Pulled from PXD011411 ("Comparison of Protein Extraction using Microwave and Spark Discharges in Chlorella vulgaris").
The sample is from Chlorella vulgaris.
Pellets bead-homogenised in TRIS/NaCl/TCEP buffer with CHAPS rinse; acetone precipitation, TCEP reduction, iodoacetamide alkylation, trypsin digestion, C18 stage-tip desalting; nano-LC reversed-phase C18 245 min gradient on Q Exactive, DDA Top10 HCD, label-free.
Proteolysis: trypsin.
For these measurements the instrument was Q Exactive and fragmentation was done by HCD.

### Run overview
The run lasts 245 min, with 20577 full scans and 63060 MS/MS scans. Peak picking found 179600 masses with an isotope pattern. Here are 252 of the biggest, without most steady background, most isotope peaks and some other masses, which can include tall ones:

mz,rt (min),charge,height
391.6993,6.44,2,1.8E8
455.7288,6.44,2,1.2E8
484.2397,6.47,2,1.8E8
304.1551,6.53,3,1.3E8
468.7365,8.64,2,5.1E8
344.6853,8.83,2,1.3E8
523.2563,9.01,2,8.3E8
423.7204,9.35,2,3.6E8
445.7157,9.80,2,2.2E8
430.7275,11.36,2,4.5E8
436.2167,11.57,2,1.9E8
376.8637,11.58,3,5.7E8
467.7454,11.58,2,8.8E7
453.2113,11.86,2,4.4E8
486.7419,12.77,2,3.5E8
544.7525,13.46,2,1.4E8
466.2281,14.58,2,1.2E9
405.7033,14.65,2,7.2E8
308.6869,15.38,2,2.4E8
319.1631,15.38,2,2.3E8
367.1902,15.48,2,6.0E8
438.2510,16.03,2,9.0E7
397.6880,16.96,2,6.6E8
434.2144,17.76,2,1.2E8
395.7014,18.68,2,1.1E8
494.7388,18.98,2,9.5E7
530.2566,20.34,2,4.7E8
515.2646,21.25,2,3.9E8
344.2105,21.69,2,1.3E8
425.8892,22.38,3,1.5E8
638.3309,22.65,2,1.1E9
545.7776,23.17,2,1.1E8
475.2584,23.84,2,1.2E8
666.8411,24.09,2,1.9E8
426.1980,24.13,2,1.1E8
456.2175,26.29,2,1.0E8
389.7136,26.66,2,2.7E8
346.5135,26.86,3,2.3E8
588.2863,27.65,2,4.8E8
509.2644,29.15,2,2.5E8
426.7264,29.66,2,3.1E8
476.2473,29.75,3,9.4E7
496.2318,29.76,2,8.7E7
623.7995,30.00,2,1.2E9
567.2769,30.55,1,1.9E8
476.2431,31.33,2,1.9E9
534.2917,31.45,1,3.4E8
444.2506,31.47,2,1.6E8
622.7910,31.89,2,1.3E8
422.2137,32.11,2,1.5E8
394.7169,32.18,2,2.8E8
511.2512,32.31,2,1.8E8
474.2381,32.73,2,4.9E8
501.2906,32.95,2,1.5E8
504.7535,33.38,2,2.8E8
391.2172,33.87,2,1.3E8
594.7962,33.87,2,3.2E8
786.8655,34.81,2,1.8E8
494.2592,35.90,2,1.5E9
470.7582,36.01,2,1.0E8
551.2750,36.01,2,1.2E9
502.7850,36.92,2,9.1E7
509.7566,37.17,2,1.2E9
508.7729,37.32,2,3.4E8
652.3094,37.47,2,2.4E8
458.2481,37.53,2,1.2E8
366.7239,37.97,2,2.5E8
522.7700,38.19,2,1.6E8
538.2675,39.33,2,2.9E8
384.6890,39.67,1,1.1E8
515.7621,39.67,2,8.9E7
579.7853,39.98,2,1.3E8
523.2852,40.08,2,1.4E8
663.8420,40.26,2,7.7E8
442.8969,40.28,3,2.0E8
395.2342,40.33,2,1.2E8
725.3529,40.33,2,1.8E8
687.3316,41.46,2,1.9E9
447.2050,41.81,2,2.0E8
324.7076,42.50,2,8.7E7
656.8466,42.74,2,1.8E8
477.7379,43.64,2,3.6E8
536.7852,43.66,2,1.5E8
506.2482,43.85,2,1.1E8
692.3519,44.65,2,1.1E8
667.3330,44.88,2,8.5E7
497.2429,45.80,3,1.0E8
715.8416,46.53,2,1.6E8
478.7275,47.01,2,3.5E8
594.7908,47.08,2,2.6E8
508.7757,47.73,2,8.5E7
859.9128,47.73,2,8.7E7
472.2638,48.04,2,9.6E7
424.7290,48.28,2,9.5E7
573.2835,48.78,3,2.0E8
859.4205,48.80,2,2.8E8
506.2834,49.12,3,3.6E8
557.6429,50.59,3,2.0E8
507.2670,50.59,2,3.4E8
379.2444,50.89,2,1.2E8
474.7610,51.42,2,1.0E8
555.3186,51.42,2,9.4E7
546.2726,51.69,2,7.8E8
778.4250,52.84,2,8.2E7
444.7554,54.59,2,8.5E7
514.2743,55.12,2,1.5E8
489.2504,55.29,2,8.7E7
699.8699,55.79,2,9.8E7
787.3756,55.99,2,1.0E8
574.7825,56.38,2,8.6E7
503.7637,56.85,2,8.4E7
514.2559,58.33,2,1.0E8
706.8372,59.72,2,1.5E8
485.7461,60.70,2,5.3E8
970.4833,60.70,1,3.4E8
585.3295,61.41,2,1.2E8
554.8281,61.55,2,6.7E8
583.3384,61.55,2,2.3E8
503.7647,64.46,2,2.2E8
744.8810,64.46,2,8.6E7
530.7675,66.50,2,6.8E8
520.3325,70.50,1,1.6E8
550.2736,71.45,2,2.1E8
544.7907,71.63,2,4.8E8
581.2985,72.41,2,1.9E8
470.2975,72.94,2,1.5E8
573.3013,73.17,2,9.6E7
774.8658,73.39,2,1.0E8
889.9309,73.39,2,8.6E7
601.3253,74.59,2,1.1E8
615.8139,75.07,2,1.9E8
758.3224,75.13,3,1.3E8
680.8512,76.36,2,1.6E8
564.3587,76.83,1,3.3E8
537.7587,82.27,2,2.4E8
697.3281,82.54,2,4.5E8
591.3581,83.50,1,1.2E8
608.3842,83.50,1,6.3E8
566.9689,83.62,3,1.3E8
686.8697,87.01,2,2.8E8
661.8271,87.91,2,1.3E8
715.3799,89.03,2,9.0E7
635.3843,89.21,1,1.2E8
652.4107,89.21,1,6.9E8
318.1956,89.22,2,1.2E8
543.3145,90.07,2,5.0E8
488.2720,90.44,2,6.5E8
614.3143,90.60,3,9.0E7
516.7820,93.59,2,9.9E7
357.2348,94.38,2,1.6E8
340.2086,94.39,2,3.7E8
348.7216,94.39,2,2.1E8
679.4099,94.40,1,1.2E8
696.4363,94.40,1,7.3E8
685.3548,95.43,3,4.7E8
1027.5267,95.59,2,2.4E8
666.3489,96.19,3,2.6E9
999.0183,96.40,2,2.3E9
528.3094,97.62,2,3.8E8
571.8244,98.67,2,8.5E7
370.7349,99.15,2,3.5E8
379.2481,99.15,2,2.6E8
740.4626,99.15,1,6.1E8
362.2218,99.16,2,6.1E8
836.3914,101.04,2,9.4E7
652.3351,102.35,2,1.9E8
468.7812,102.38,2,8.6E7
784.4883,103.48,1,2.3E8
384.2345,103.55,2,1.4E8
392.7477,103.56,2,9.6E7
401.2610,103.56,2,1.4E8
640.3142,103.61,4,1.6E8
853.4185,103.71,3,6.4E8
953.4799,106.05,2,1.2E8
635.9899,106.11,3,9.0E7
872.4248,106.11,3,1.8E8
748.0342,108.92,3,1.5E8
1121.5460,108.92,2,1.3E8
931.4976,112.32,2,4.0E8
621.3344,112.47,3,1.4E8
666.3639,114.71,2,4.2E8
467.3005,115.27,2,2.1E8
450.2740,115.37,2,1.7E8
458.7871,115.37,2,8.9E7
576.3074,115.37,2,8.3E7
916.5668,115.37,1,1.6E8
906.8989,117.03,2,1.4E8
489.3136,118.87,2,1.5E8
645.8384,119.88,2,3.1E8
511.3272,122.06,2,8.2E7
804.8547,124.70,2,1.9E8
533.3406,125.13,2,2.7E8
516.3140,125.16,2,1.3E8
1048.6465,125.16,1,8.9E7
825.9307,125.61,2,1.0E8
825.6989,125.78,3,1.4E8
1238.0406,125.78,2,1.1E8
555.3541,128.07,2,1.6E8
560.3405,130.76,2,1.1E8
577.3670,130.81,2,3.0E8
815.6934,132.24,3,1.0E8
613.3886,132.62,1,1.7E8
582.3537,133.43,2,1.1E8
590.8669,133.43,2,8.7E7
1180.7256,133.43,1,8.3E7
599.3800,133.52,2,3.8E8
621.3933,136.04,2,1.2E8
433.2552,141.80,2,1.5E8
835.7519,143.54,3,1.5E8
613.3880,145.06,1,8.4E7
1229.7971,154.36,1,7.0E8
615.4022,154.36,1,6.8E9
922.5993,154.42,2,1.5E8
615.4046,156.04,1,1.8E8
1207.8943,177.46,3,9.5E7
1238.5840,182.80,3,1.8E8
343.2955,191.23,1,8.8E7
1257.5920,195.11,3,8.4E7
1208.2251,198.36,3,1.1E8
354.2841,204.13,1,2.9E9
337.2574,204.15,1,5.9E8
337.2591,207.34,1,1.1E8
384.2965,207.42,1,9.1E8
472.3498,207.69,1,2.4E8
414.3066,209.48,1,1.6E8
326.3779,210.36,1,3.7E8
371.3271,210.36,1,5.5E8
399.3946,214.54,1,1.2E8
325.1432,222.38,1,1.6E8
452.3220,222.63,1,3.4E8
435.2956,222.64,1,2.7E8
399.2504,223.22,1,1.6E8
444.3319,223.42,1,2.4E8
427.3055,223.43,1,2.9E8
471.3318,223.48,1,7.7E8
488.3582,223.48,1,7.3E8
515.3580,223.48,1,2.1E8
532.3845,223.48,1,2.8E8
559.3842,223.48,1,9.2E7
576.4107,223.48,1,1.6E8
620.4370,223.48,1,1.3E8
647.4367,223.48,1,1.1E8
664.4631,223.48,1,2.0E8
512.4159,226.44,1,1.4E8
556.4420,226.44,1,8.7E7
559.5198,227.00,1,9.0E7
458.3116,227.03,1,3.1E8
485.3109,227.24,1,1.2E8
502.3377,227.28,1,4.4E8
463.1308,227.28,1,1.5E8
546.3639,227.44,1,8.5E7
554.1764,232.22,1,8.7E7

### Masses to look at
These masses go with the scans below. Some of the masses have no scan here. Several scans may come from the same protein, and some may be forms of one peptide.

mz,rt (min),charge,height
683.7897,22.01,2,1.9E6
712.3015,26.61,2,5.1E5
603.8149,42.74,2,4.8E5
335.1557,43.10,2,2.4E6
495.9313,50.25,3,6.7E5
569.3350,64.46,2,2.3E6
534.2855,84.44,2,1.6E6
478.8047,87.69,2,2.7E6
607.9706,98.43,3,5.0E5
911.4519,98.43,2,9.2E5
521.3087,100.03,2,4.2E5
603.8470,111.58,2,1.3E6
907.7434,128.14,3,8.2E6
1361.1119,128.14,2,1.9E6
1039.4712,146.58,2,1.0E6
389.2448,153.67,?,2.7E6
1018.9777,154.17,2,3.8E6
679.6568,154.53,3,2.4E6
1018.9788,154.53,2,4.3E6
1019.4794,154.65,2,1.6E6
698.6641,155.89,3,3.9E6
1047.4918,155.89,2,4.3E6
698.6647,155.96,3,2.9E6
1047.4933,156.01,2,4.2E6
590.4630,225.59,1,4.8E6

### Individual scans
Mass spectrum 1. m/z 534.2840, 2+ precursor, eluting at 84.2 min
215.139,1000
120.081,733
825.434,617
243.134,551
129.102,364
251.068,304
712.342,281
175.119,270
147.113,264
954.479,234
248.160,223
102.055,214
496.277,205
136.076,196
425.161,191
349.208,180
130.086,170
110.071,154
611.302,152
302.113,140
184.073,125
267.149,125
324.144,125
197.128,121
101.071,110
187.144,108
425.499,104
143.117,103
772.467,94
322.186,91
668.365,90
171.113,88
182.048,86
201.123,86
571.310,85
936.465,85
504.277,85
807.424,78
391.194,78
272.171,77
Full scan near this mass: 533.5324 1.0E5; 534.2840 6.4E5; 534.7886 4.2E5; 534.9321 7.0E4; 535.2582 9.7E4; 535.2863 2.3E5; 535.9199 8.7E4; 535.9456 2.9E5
Fragment matches:
| m/z | ion |
|---|---|
| 102.055 | immonium E |
| 120.081 | immonium F |
| 129.102 | y1-H2O |
| 130.086 | y1-NH3 |
| 147.113 | y1 |
| 215.139 | a2 |
| 243.134 | b2 |
| 248.160 | y2 |
| 349.208 | y3 |
| 496.277 | y4 |
| 611.302 | y5 |
| 807.424 | y7-H2O |
| 825.434 | y7 |
| 936.465 | y8-H2O |
| 954.479 | y8 |
Assignment: IELTDFTTK
Match confidence: 0.99

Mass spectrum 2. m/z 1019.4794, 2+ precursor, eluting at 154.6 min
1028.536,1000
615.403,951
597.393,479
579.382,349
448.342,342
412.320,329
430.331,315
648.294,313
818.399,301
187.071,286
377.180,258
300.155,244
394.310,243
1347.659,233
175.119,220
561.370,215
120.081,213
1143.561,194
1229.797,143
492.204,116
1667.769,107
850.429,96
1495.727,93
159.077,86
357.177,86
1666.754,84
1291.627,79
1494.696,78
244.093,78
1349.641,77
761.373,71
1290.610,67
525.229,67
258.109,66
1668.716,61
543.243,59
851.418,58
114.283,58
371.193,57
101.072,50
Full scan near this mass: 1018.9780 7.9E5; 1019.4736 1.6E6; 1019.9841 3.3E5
Fragment matches:
| m/z | ion |
|---|---|
| 120.081 | immonium F |
| 159.077 | a2 |
| 175.119 | y1 |
| 187.071 | b2 |
| 244.093 | int AGD |
| 300.155 | b3 |
| 357.177 | int LAGD |
| 371.193 | b4 |
| 377.180 | y3 |
| 492.204 | y4 |
| 525.229 | b6-H2O |
| 543.243 | b6 |
| 648.294 | y6 |
| 761.373 | y7 |
| 818.399 | y8 |
| 1028.536 | y10 |
| 1143.561 | y11 |
| 1347.659 | y13 |
| 1666.754 | y16 |
| 1667.769 | y16 M+1 |
Assignment: GELAGDFGFDPLGLGVDSDR at M+1
Match confidence: 0.99

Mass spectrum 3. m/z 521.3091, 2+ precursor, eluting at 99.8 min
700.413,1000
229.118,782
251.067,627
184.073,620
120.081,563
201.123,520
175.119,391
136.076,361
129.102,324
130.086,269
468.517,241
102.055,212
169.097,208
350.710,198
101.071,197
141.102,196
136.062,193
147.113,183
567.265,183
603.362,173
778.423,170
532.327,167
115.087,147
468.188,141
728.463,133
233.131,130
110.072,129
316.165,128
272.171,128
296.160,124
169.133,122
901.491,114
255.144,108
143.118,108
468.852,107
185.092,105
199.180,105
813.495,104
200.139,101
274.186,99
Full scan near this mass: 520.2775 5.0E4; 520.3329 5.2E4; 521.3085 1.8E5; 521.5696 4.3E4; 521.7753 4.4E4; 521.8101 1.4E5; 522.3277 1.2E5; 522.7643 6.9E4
Fragment matches:
| m/z | ion |
|---|---|
| 102.055 | immonium E |
| 120.081 | immonium F |
| 141.102 | int PA-CO |
| 169.097 | int PA |
| 175.119 | y1 |
| 201.123 | a2 |
| 229.118 | b2 |
| 255.144 | y2-NH3 |
| 272.171 | y2 |
| 316.165 | int PAF |
| 350.710 | y6²⁺ |
| 532.327 | y4 |
| 603.362 | y5 |
| 700.413 | y6 |
| 813.495 | y7 |
Assignment: VEIPAFIPR
Match confidence: 0.95

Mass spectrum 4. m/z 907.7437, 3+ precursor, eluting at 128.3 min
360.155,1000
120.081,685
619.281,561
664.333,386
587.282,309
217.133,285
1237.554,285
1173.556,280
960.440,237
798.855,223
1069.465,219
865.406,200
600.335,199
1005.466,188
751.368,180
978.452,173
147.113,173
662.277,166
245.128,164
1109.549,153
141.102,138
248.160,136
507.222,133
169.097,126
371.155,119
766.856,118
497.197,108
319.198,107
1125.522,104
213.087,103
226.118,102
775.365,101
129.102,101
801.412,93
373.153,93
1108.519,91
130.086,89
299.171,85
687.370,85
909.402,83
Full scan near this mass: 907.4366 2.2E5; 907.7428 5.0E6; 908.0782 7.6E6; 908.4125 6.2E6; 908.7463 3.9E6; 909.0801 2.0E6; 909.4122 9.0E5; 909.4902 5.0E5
Fragment matches:
| m/z | ion |
|---|---|
| 120.081 | immonium F |
| 129.102 | y1-H2O |
| 130.086 | y1-NH3 |
| 141.102 | int PA-CO |
| 147.113 | y1 |
| 169.097 | int PA |
| 213.087 | b2-H2O |
| 217.133 | int FP-CO |
| 226.118 | int PAG |
| 245.128 | int FP |
| 248.160 | y2 |
| 299.171 | int LNA |
| 319.198 | y3 |
| 360.155 | int PFD |
| 371.155 | b4-H2O |
| 373.153 | int PAGM[+15.9949] |
| 507.222 | int FPFD |
| 587.282 | y12-CH4SO²⁺ |
| 600.335 | y6-CH4SO |
| 619.281 | y12²⁺ |
| 662.277 | b7-H2O |
| 664.333 | y6 |
| 687.370 | y7-CH4SO |
| 751.368 | y7 |
| 766.856 | y15-CH4SO²⁺ |
| 775.365 | b8-H2O |
| 798.855 | y15²⁺ |
| 801.412 | y8-CH4SO |
| 865.406 | y8 |
| 960.440 | b10-H2O |
| 978.452 | b10 |
| 1005.466 | y10-CH4SO |
| 1069.465 | y10 |
| 1125.522 | b11 |
| 1173.556 | y12-CH4SO |
| 1237.554 | y12 |
Assignment: ETGTSGFLNAFPFDPAGM[+15.9949]NSPTM[+15.9949]ATK
Match confidence: 0.90

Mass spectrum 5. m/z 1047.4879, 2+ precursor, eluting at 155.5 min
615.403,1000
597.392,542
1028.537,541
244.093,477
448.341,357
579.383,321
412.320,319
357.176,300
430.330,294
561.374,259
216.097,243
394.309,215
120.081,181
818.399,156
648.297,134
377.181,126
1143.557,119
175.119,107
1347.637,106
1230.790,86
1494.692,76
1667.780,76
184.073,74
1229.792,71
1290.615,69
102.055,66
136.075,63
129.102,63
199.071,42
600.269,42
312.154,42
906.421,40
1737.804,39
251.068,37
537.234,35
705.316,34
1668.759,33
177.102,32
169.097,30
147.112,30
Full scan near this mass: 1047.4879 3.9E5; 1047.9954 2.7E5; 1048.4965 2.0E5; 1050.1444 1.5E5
Fragment matches:
| m/z | ion |
|---|---|
| 102.055 | immonium E |
| 120.081 | immonium F |
| 175.119 | y1 |
| 216.097 | a2 |
| 244.093 | b2 |
| 357.176 | b3 |
| 377.181 | y3 |
| 600.269 | b6 |
| 648.297 | y6 |
| 818.399 | y8 |
| 1028.537 | y10 |
| 1143.557 | y11 |
| 1290.615 | y12 |
| 1347.637 | y13 |
| 1737.804 | y17 |
Assignment: [+57.0215]-GELAGDFGFDPLGLGVDSDR
Match confidence: 0.75

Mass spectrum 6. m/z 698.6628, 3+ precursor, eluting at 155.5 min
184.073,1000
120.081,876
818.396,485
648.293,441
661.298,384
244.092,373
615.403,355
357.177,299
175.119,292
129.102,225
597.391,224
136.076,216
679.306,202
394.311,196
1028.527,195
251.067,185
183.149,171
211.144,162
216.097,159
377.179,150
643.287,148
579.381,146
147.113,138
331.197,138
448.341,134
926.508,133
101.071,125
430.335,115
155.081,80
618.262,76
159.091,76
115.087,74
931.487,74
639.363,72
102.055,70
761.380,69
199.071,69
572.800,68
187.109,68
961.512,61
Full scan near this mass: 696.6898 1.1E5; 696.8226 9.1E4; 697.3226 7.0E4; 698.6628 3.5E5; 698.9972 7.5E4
Fragment matches:
| m/z | ion |
|---|---|
| 102.055 | immonium E |
| 120.081 | immonium F |
| 175.119 | y1 |
| 183.149 | int PL-CO |
| 211.144 | int PL |
| 216.097 | a2 |
| 244.092 | b2 |
| 357.177 | b3 |
| 377.179 | y3 |
| 648.293 | y6 |
| 761.380 | y7 |
| 818.396 | y8 |
| 931.487 | y9 |
| 1028.527 | y10 |
Assignment: [+57.0215]-GELAGDFGFDPLGLGVDSDR
Match confidence: 0.35

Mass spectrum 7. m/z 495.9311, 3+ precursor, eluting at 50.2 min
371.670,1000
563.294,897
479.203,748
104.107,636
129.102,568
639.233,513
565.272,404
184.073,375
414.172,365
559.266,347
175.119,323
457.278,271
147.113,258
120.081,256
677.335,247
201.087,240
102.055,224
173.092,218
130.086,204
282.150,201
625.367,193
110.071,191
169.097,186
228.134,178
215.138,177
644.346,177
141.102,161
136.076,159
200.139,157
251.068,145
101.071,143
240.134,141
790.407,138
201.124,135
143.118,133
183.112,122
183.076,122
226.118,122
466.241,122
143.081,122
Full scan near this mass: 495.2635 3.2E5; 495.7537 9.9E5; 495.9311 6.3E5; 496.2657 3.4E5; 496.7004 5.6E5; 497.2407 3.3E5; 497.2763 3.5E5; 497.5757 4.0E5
Fragment matches:
| m/z | ion |
|---|---|
| 101.071 | immonium Q |
| 110.071 | immonium H |
| 129.102 | y1-H2O |
| 130.086 | y1-NH3 |
| 147.113 | y1 |
| 200.139 | y2-H2O |
| 201.124 | y2-NH3 |
| 457.278 | y5 |
| 565.272 | b5 |
| 625.367 | y7 |
Assignment: HAQLDPAGAPAPAAAK
Match confidence: 0.90

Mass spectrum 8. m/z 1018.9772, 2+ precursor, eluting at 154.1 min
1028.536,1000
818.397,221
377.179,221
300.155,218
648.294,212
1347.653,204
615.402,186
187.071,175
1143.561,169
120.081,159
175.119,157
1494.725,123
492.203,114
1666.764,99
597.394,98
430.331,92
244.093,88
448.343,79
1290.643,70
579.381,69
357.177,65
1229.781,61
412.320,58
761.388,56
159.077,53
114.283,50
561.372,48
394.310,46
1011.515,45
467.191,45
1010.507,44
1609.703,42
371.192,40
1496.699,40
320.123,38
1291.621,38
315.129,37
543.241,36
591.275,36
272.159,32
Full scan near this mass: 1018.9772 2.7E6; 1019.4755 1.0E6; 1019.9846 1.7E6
Fragment matches:
| m/z | ion |
|---|---|
| 120.081 | immonium F |
| 159.077 | a2 |
| 175.119 | y1 |
| 187.071 | b2 |
| 244.093 | int AGD |
| 272.159 | a3 |
| 300.155 | b3 |
| 320.123 | int GDF |
| 357.177 | int LAGD |
| 371.192 | b4 |
| 377.179 | y3 |
| 467.191 | int DFGF |
| 492.203 | y4 |
| 543.241 | b6 |
| 591.275 | y5 |
| 648.294 | y6 |
| 761.388 | y7 |
| 818.397 | y8 |
| 1011.515 | y10-NH3 |
| 1028.536 | y10 |
| 1143.561 | y11 |
| 1290.643 | y12 |
| 1347.653 | y13 |
| 1494.725 | y14 |
| 1666.764 | y16 |
Assignment: GELAGDFGFDPLGLGVDSDR
Match confidence: 0.99

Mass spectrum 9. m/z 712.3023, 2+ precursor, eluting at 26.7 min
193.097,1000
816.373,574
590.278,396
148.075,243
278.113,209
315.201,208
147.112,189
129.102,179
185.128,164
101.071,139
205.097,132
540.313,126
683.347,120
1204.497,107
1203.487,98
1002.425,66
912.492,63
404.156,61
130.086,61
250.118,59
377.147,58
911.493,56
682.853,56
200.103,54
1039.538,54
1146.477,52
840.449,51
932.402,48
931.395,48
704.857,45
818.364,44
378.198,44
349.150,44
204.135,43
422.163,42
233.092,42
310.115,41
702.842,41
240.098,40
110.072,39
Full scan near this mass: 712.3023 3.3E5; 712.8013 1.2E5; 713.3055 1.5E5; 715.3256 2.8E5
Fragment matches:
| m/z | ion |
|---|---|
| 129.102 | y1-H2O |
| 130.086 | y1-NH3 |
| 147.112 | y1 |
| 193.097 | a1 |
| 204.135 | y2 |
| 250.118 | a2 |
| 278.113 | b2 |
| 378.198 | y4 |
| 404.156 | b4-H2O |
| 422.163 | b4 |
| 590.278 | y6 |
| 816.373 | y8 |
| 931.395 | b9 |
| 932.402 | b9 M+1 |
| 1002.425 | y10 |
| 1146.477 | y12 |
Assignment: [+57.0215]-YGGSADPEPDSSGK
Match confidence: 0.70

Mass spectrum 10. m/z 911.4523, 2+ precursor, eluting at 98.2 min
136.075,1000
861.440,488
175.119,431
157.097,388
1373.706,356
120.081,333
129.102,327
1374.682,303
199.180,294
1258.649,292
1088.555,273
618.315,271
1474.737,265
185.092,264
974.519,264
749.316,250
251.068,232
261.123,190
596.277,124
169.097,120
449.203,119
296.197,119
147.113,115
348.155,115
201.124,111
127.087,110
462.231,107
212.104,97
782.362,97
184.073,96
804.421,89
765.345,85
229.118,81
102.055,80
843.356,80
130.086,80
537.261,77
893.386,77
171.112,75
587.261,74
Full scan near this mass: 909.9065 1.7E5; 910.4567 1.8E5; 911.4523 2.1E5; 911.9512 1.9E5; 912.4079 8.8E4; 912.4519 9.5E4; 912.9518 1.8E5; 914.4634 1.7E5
Fragment matches:
| m/z | ion |
|---|---|
| 136.075 | immonium Y |
| 157.097 | a2 |
| 171.112 | int GL |
| 175.119 | y1 |
| 185.092 | b2 |
| 261.123 | int PY |
| 348.155 | b3 |
| 449.203 | b4 |
| 462.231 | y4 |
| 618.315 | y6 |
| 804.421 | y8 |
| 861.440 | y9 |
| 974.519 | y10 |
| 1373.706 | y14 |
| 1474.737 | y15 |
Assignment: SPYTN[+0.9840]GLNLGSVGVATDR
Match confidence: 0.90

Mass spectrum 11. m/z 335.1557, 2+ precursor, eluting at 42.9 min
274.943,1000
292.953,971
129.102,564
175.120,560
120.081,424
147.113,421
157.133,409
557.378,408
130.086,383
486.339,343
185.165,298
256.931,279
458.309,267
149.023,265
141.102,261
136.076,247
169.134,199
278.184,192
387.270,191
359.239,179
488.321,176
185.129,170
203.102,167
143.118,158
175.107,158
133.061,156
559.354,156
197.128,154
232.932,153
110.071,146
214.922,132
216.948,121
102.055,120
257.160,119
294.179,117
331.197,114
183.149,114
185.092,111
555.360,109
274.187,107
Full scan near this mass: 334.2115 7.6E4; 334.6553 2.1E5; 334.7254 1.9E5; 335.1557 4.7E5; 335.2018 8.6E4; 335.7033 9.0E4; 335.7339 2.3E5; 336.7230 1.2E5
Fragment matches: none
Assignment: unidentified

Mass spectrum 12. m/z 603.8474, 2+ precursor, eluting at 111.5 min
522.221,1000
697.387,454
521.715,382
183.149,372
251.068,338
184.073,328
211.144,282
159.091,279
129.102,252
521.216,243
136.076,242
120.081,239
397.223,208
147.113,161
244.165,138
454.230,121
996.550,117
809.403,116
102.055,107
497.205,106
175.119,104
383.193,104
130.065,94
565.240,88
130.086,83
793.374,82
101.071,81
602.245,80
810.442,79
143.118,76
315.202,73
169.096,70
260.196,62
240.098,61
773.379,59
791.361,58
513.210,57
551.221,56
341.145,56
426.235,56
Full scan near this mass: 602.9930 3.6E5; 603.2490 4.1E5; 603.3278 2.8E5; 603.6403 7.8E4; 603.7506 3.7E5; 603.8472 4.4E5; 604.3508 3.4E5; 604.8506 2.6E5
Fragment matches:
| m/z | ion |
|---|---|
| 129.102 | y1-H2O |
| 130.086 | y1-NH3 |
| 147.113 | y1 |
| 159.091 | immonium W |
| 183.149 | a2 |
| 211.144 | b2 |
| 244.165 | y2 |
| 315.202 | y3 |
| 383.193 | int PGID |
| 397.223 | b3 |
| 454.230 | int PGIDA |
| 697.387 | y7 |
| 996.550 | y9 |
Assignment: PLWLPGIDAPK
Match confidence: 0.99

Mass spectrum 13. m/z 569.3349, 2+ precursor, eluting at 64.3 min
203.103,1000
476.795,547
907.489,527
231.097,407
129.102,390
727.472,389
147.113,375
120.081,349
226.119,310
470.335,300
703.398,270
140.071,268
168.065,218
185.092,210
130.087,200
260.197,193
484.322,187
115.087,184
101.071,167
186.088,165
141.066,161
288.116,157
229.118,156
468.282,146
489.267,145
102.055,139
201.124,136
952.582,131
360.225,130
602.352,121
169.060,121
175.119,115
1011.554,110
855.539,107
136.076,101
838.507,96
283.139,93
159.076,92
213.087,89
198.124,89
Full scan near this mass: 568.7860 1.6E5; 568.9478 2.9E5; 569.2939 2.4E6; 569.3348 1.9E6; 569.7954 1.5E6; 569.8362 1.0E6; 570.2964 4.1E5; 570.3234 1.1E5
Fragment matches:
| m/z | ion |
|---|---|
| 101.071 | immonium Q |
| 129.102 | y1-H2O |
| 130.087 | y1-NH3 |
| 147.113 | y1 |
| 169.060 | b2-NH3 |
| 186.088 | b2 |
| 260.197 | y2 |
| 283.139 | b3 |
| 468.282 | y9-NH3²⁺ |
| 470.335 | y4 |
| 476.795 | y9²⁺ |
| 727.472 | y7 |
| 838.507 | y8-NH3 |
| 952.582 | y9 |
Assignment: ANPQGSLPILK
Match confidence: 0.99
Likely interfering peptide: TEGFTLENVK (2+), giving b2 231.097, y3 360.225, y4 489.267, y5 602.352, y6 703.398, y8 907.489

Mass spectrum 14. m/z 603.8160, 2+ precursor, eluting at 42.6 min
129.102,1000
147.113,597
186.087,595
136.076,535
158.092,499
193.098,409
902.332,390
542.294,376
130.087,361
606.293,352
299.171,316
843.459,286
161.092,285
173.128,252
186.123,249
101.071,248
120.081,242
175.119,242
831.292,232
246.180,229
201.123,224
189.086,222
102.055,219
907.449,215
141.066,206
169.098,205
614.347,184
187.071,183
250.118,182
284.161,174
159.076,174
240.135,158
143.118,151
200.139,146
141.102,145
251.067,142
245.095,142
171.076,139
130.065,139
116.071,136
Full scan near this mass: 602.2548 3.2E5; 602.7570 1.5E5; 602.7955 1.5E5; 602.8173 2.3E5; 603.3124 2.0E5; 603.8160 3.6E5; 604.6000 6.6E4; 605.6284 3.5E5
Fragment matches: none
Assignment: unidentified

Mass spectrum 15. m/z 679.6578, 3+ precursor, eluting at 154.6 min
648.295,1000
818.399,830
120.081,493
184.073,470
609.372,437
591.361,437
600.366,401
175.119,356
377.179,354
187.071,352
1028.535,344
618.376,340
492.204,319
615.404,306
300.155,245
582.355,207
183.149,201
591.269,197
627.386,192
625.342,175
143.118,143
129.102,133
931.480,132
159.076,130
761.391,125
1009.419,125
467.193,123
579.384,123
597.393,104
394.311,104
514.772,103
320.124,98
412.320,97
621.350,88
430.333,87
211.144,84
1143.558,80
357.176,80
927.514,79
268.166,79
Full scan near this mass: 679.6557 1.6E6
The same neutral mass as scan 8, in a different charge state and at about the same time. Shared peaks include scan 8's y1, y3, y4, y5, y6, y8, y10 and y11.
Fragment matches:
| m/z | ion |
|---|---|
| 120.081 | immonium F |
| 159.076 | a2 |
| 175.119 | y1 |
| 183.149 | int PL-CO |
| 187.071 | b2 |
| 211.144 | int PL |
| 268.166 | int PLG |
| 300.155 | b3 |
| 320.124 | int GDF |
| 357.176 | int LAGD |
| 377.179 | y3 |
| 467.193 | int DFGF |
| 492.204 | y4 |
| 514.772 | y10²⁺ |
| 591.269 | y5 |
| 648.295 | y6 |
| 818.399 | y8 |
| 931.480 | y9 |
| 1009.419 | b10 |
| 1028.535 | y10 |
| 1143.558 | y11 |
Assignment: GELAGDFGFDPLGLGVDSDR
Match confidence: 0.99

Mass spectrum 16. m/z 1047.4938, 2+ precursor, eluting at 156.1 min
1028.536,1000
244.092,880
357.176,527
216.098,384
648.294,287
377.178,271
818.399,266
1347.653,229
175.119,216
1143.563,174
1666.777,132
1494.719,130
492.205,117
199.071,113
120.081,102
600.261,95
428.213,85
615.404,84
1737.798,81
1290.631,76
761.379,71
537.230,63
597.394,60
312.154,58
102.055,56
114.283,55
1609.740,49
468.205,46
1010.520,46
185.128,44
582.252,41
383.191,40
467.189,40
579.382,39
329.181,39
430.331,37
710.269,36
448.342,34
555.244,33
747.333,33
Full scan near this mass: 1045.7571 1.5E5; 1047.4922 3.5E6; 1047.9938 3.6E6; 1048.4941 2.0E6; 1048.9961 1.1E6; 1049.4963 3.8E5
Compared with scan 15, the neutral mass is about 57.02 Da heavier. The peaks in common include scan 15's y1, y3, y4, y6, y8, y10 and y11. Moved by the same mass: that scan's b2 to 244.092, b3 to 357.176.
Fragment matches:
| m/z | ion |
|---|---|
| 102.055 | immonium E |
| 120.081 | immonium F |
| 175.119 | y1 |
| 185.128 | int LA |
| 216.098 | a2 |
| 244.092 | b2 |
| 329.181 | a3 |
| 357.176 | b3 |
| 377.178 | y3 |
| 383.191 | int DPLG |
| 428.213 | b4 |
| 467.189 | int DFGF |
| 492.205 | y4 |
| 582.252 | b6-H2O |
| 600.261 | b6 |
| 648.294 | y6 |
| 747.333 | b7 |
| 761.379 | y7 |
| 818.399 | y8 |
| 1010.520 | y10-H2O |
| 1028.536 | y10 |
| 1143.563 | y11 |
| 1290.631 | y12 |
| 1347.653 | y13 |
| 1494.719 | y14 |
| 1609.740 | y15 |
| 1666.777 | y16 |
| 1737.798 | y17 |
Assignment: [+57.0215]-GELAGDFGFDPLGLGVDSDR
Match confidence: 0.65
Could also be: GE[+57.0215]LAGDFGFDPLGLGVDSDR, 0.05
The peaks do not settle the modification site.

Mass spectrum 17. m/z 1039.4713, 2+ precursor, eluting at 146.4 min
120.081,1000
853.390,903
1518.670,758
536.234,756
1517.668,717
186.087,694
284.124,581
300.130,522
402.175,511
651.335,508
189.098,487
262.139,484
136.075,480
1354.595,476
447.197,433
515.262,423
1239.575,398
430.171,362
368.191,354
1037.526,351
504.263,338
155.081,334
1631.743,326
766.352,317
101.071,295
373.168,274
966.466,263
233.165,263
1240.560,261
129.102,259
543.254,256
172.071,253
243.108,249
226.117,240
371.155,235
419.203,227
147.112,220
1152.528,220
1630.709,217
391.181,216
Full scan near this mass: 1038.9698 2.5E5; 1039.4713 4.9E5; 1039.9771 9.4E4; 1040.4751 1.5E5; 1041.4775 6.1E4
Fragment matches:
| m/z | ion |
|---|---|
| 101.071 | immonium Q |
| 120.081 | immonium F |
| 129.102 | y1-H2O |
| 136.075 | immonium Y |
| 147.112 | y1 |
| 172.071 | b3 |
| 186.087 | int GQ |
| 243.108 | int GGQ |
| 262.139 | y2 |
| 300.130 | b4 |
| 373.168 | y3-H2O |
| 391.181 | y3 |
| 419.203 | a5 |
| 430.171 | b5-NH3 |
| 447.197 | b5 |
| 504.263 | y4 |
| 543.254 | b6-NH3 |
| 651.335 | y5 |
| 766.352 | y6 |
| 853.390 | y7 |
| 966.466 | y8 |
| 1152.528 | y10 |
| 1239.575 | y11 |
| 1354.595 | y12 |
| 1517.668 | y13 |
| 1518.670 | y13 M+1 |
Assignment: GGGQFLYDSDAISDFLEDK at M+1
Match confidence: 0.99

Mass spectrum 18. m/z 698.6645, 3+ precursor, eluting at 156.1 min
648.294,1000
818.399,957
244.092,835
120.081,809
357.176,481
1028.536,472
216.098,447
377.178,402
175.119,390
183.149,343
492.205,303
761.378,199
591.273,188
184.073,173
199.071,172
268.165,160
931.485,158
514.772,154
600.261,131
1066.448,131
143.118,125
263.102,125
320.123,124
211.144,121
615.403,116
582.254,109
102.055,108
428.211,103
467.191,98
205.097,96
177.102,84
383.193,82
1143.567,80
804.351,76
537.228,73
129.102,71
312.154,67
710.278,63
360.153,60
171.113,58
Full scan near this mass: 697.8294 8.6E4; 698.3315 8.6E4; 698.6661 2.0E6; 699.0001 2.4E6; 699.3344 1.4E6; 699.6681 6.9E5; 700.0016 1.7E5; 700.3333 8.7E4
Against scan 15, this peptide measures about 57.02 Da heavier. Shared peaks include that scan's y4, y5, y6, y8, y9, y10, y10²⁺ and y11. Shifted by that mass: scan 15's b2 to 244.092, b3 to 357.176, b10 to 1066.448.
Fragment matches:
| m/z | ion |
|---|---|
| 102.055 | immonium E |
| 120.081 | immonium F |
| 143.118 | int LG-CO |
| 171.113 | int LG |
| 175.119 | y1 |
| 177.102 | int FG-CO |
| 183.149 | int PL-CO |
| 205.097 | int FG |
| 211.144 | int PL |
| 216.098 | a2 |
| 244.092 | b2 |
| 263.102 | int DF |
| 268.165 | int PLG |
| 320.123 | int GDF |
| 357.176 | b3 |
| 360.153 | y3-NH3 |
| 377.178 | y3 |
| 383.193 | int DPLG |
| 428.211 | b4 |
| 467.191 | int DFGF |
| 492.205 | y4 |
| 514.772 | y10²⁺ |
| 582.254 | b6-H2O |
| 591.273 | y5 |
| 600.261 | b6 |
| 648.294 | y6 |
| 761.378 | y7 |
| 804.351 | b8 |
| 818.399 | y8 |
| 931.485 | y9 |
| 1028.536 | y10 |
| 1066.448 | b10 |
| 1143.567 | y11 |
Assignment: [+57.0215]-GELAGDFGFDPLGLGVDSDR
Match confidence: 0.70

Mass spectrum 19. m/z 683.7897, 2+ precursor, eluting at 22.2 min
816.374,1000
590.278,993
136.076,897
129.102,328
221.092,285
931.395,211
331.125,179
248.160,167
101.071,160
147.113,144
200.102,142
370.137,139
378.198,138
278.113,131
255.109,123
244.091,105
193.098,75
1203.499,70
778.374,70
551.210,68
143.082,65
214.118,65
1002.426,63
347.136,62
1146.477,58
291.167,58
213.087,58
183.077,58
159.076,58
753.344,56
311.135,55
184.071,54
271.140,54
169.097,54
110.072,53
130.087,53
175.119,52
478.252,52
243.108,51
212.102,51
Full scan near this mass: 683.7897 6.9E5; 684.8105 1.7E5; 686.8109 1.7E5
Fragment matches:
| m/z | ion |
|---|---|
| 129.102 | y1-H2O |
| 130.087 | y1-NH3 |
| 136.076 | immonium Y |
| 147.113 | y1 |
| 159.076 | int SA |
| 193.098 | a2 |
| 213.087 | int DP |
| 221.092 | b2 |
| 278.113 | b3 |
| 291.167 | y3 |
| 331.125 | int GSAD |
| 347.136 | b4-H2O |
| 378.198 | y4 |
| 551.210 | b6 |
| 590.278 | y6 |
| 816.374 | y8 |
| 931.395 | y9 |
| 1002.426 | y10 |
| 1146.477 | y12 |
| 1203.499 | y13 |
Assignment: YGGSADPEPDSSGK
Match confidence: 0.99

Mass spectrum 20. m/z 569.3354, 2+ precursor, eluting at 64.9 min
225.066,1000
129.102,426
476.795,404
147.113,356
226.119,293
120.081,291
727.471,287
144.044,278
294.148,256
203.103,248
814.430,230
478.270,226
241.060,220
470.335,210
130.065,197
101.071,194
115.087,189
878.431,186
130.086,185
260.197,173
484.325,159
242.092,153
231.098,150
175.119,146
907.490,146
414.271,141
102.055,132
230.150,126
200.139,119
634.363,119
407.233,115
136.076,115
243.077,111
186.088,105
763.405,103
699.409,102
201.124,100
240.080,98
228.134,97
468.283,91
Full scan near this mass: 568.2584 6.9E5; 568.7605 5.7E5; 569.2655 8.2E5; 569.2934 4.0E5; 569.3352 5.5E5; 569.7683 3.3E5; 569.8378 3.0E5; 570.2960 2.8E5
The same precursor as scan 13. The peaks in common include scan 13's b2, y1, y2, y4, y7 and y9²⁺.
Fragment matches:
| m/z | ion |
|---|---|
| 101.071 | immonium Q |
| 129.102 | y1-H2O |
| 130.086 | y1-NH3 |
| 147.113 | y1 |
| 186.088 | b2 |
| 260.197 | y2 |
| 468.283 | y9-NH3²⁺ |
| 470.335 | y4 |
| 476.795 | y9²⁺ |
| 727.471 | y7 |
Assignment: ANPQGSLPILK
Match confidence: 0.99

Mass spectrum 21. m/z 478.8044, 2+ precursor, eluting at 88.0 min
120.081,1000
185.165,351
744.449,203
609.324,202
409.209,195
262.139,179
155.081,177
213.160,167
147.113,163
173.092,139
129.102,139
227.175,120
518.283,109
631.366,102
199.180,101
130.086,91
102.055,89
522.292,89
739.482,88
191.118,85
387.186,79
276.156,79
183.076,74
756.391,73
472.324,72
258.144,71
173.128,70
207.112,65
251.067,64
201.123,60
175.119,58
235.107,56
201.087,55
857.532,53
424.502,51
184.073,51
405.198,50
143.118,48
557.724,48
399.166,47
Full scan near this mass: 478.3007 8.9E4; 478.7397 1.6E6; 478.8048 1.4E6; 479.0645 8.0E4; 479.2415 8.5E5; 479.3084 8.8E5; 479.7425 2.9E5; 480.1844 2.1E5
Fragment matches:
| m/z | ion |
|---|---|
| 102.055 | immonium E |
| 129.102 | y1-H2O |
| 130.086 | y1-NH3 |
| 147.113 | y1 |
| 185.165 | a2 |
| 213.160 | b2 |
| 258.144 | y2-H2O |
| 276.156 | y2 |
| 387.186 | y3-H2O |
| 405.198 | y3 |
| 518.283 | y4 |
| 631.366 | y5 |
| 744.449 | y6 |
| 857.532 | y7 |
Assignment: VLLLLEEK
Match confidence: 0.99

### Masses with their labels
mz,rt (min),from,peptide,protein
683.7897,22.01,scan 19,YGGSADPEPDSSGK,glutathione dehydrogenase (ascorbate) (A0A9D4TJU1)
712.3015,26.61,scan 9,[+57.0215]-YGGSADPEPDSSGK (uncertain),"glutathione dehydrogenase (ascorbate) (A0A9D4TJU1), if the peptide is right"
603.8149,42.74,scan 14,no label,-
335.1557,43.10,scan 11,no label,-
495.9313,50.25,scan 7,HAQLDPAGAPAPAAAK,Dihydrolipoyl dehydrogenase (A0A9D4TVG5)
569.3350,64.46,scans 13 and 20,ANPQGSLPILK,glutathione dehydrogenase (ascorbate) (A0A9D4TJU1)
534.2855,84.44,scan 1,IELTDFTTK,Dihydrolipoyl dehydrogenase (A0A9D4TVG5)
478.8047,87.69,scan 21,VLLLLEEK,glutathione dehydrogenase (ascorbate) (A0A9D4TJU1)
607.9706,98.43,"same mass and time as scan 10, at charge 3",SPYTN[+0.9840]GLNLGSVGVATDR,Dihydrolipoyl dehydrogenase (A0A9D4TVG5)
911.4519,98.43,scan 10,SPYTN[+0.9840]GLNLGSVGVATDR,Dihydrolipoyl dehydrogenase (A0A9D4TVG5)
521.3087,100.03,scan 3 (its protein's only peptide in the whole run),VEIPAFIPR,Uncharacterized protein (A0A9D4YV89) (rests on one peptide)
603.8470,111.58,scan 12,PLWLPGIDAPK,"Chlorophyll a-b binding protein, chloroplastic (A0A9D4TGQ1)"
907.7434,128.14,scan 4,ETGTSGFLNAFPFDPAGM[+15.9949]NSPTM[+15.9949]ATK,"Chlorophyll a-b binding protein, chloroplastic (A0A9D4TGQ1)"
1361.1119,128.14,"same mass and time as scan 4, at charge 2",ETGTSGFLNAFPFDPAGM[+15.9949]NSPTM[+15.9949]ATK,"Chlorophyll a-b binding protein, chloroplastic (A0A9D4TGQ1)"
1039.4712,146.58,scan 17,GGGQFLYDSDAISDFLEDK at M+1,glutathione dehydrogenase (ascorbate) (A0A9D4TJU1)
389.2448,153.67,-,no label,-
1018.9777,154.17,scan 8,GELAGDFGFDPLGLGVDSDR,"Chlorophyll a-b binding protein, chloroplastic (A0A9D4TGQ1)"
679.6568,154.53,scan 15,GELAGDFGFDPLGLGVDSDR,"Chlorophyll a-b binding protein, chloroplastic (A0A9D4TGQ1)"
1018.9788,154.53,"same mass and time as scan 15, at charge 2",GELAGDFGFDPLGLGVDSDR,"Chlorophyll a-b binding protein, chloroplastic (A0A9D4TGQ1)"
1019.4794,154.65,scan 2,GELAGDFGFDPLGLGVDSDR at M+1,"Chlorophyll a-b binding protein, chloroplastic (A0A9D4TGQ1)"
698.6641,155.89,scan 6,[+57.0215]-GELAGDFGFDPLGLGVDSDR (only a guess),"Chlorophyll a-b binding protein, chloroplastic (A0A9D4TGQ1), if the peptide is right"
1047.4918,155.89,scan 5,[+57.0215]-GELAGDFGFDPLGLGVDSDR (uncertain),"Chlorophyll a-b binding protein, chloroplastic (A0A9D4TGQ1), if the peptide is right"
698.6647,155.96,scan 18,[+57.0215]-GELAGDFGFDPLGLGVDSDR (uncertain),"Chlorophyll a-b binding protein, chloroplastic (A0A9D4TGQ1), if the peptide is right"
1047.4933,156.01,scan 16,[+57.0215]-GELAGDFGFDPLGLGVDSDR (uncertain),"Chlorophyll a-b binding protein, chloroplastic (A0A9D4TGQ1), if the peptide is right"
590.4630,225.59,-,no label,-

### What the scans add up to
- Scans 1, 7 and 10: 3 peptides of Dihydrolipoyl dehydrogenase (D9Q98_001708, A0A9D4TVG5). These scans cover residues 333-341, 359-376 and 555-570 of its 575 residues.
- Scans 2, 4, 8, 12 and 15: 3 peptides of Chlorophyll a-b binding protein, chloroplastic (D9Q98_008434, A0A9D4TGQ1). These scans cover residues 35-45, 49-68 and 137-162 of its 217 residues. Scans 5, 6, 16 and 18 may belong here too.
- Scans 13, 17, 19, 20 and 21: 4 peptides of glutathione dehydrogenase (ascorbate) (D9Q98_010276, A0A9D4TJU1). These scans cover residues 40-47, 68-78 and 82-114 of its 245 residues. Scan 9 may belong here too.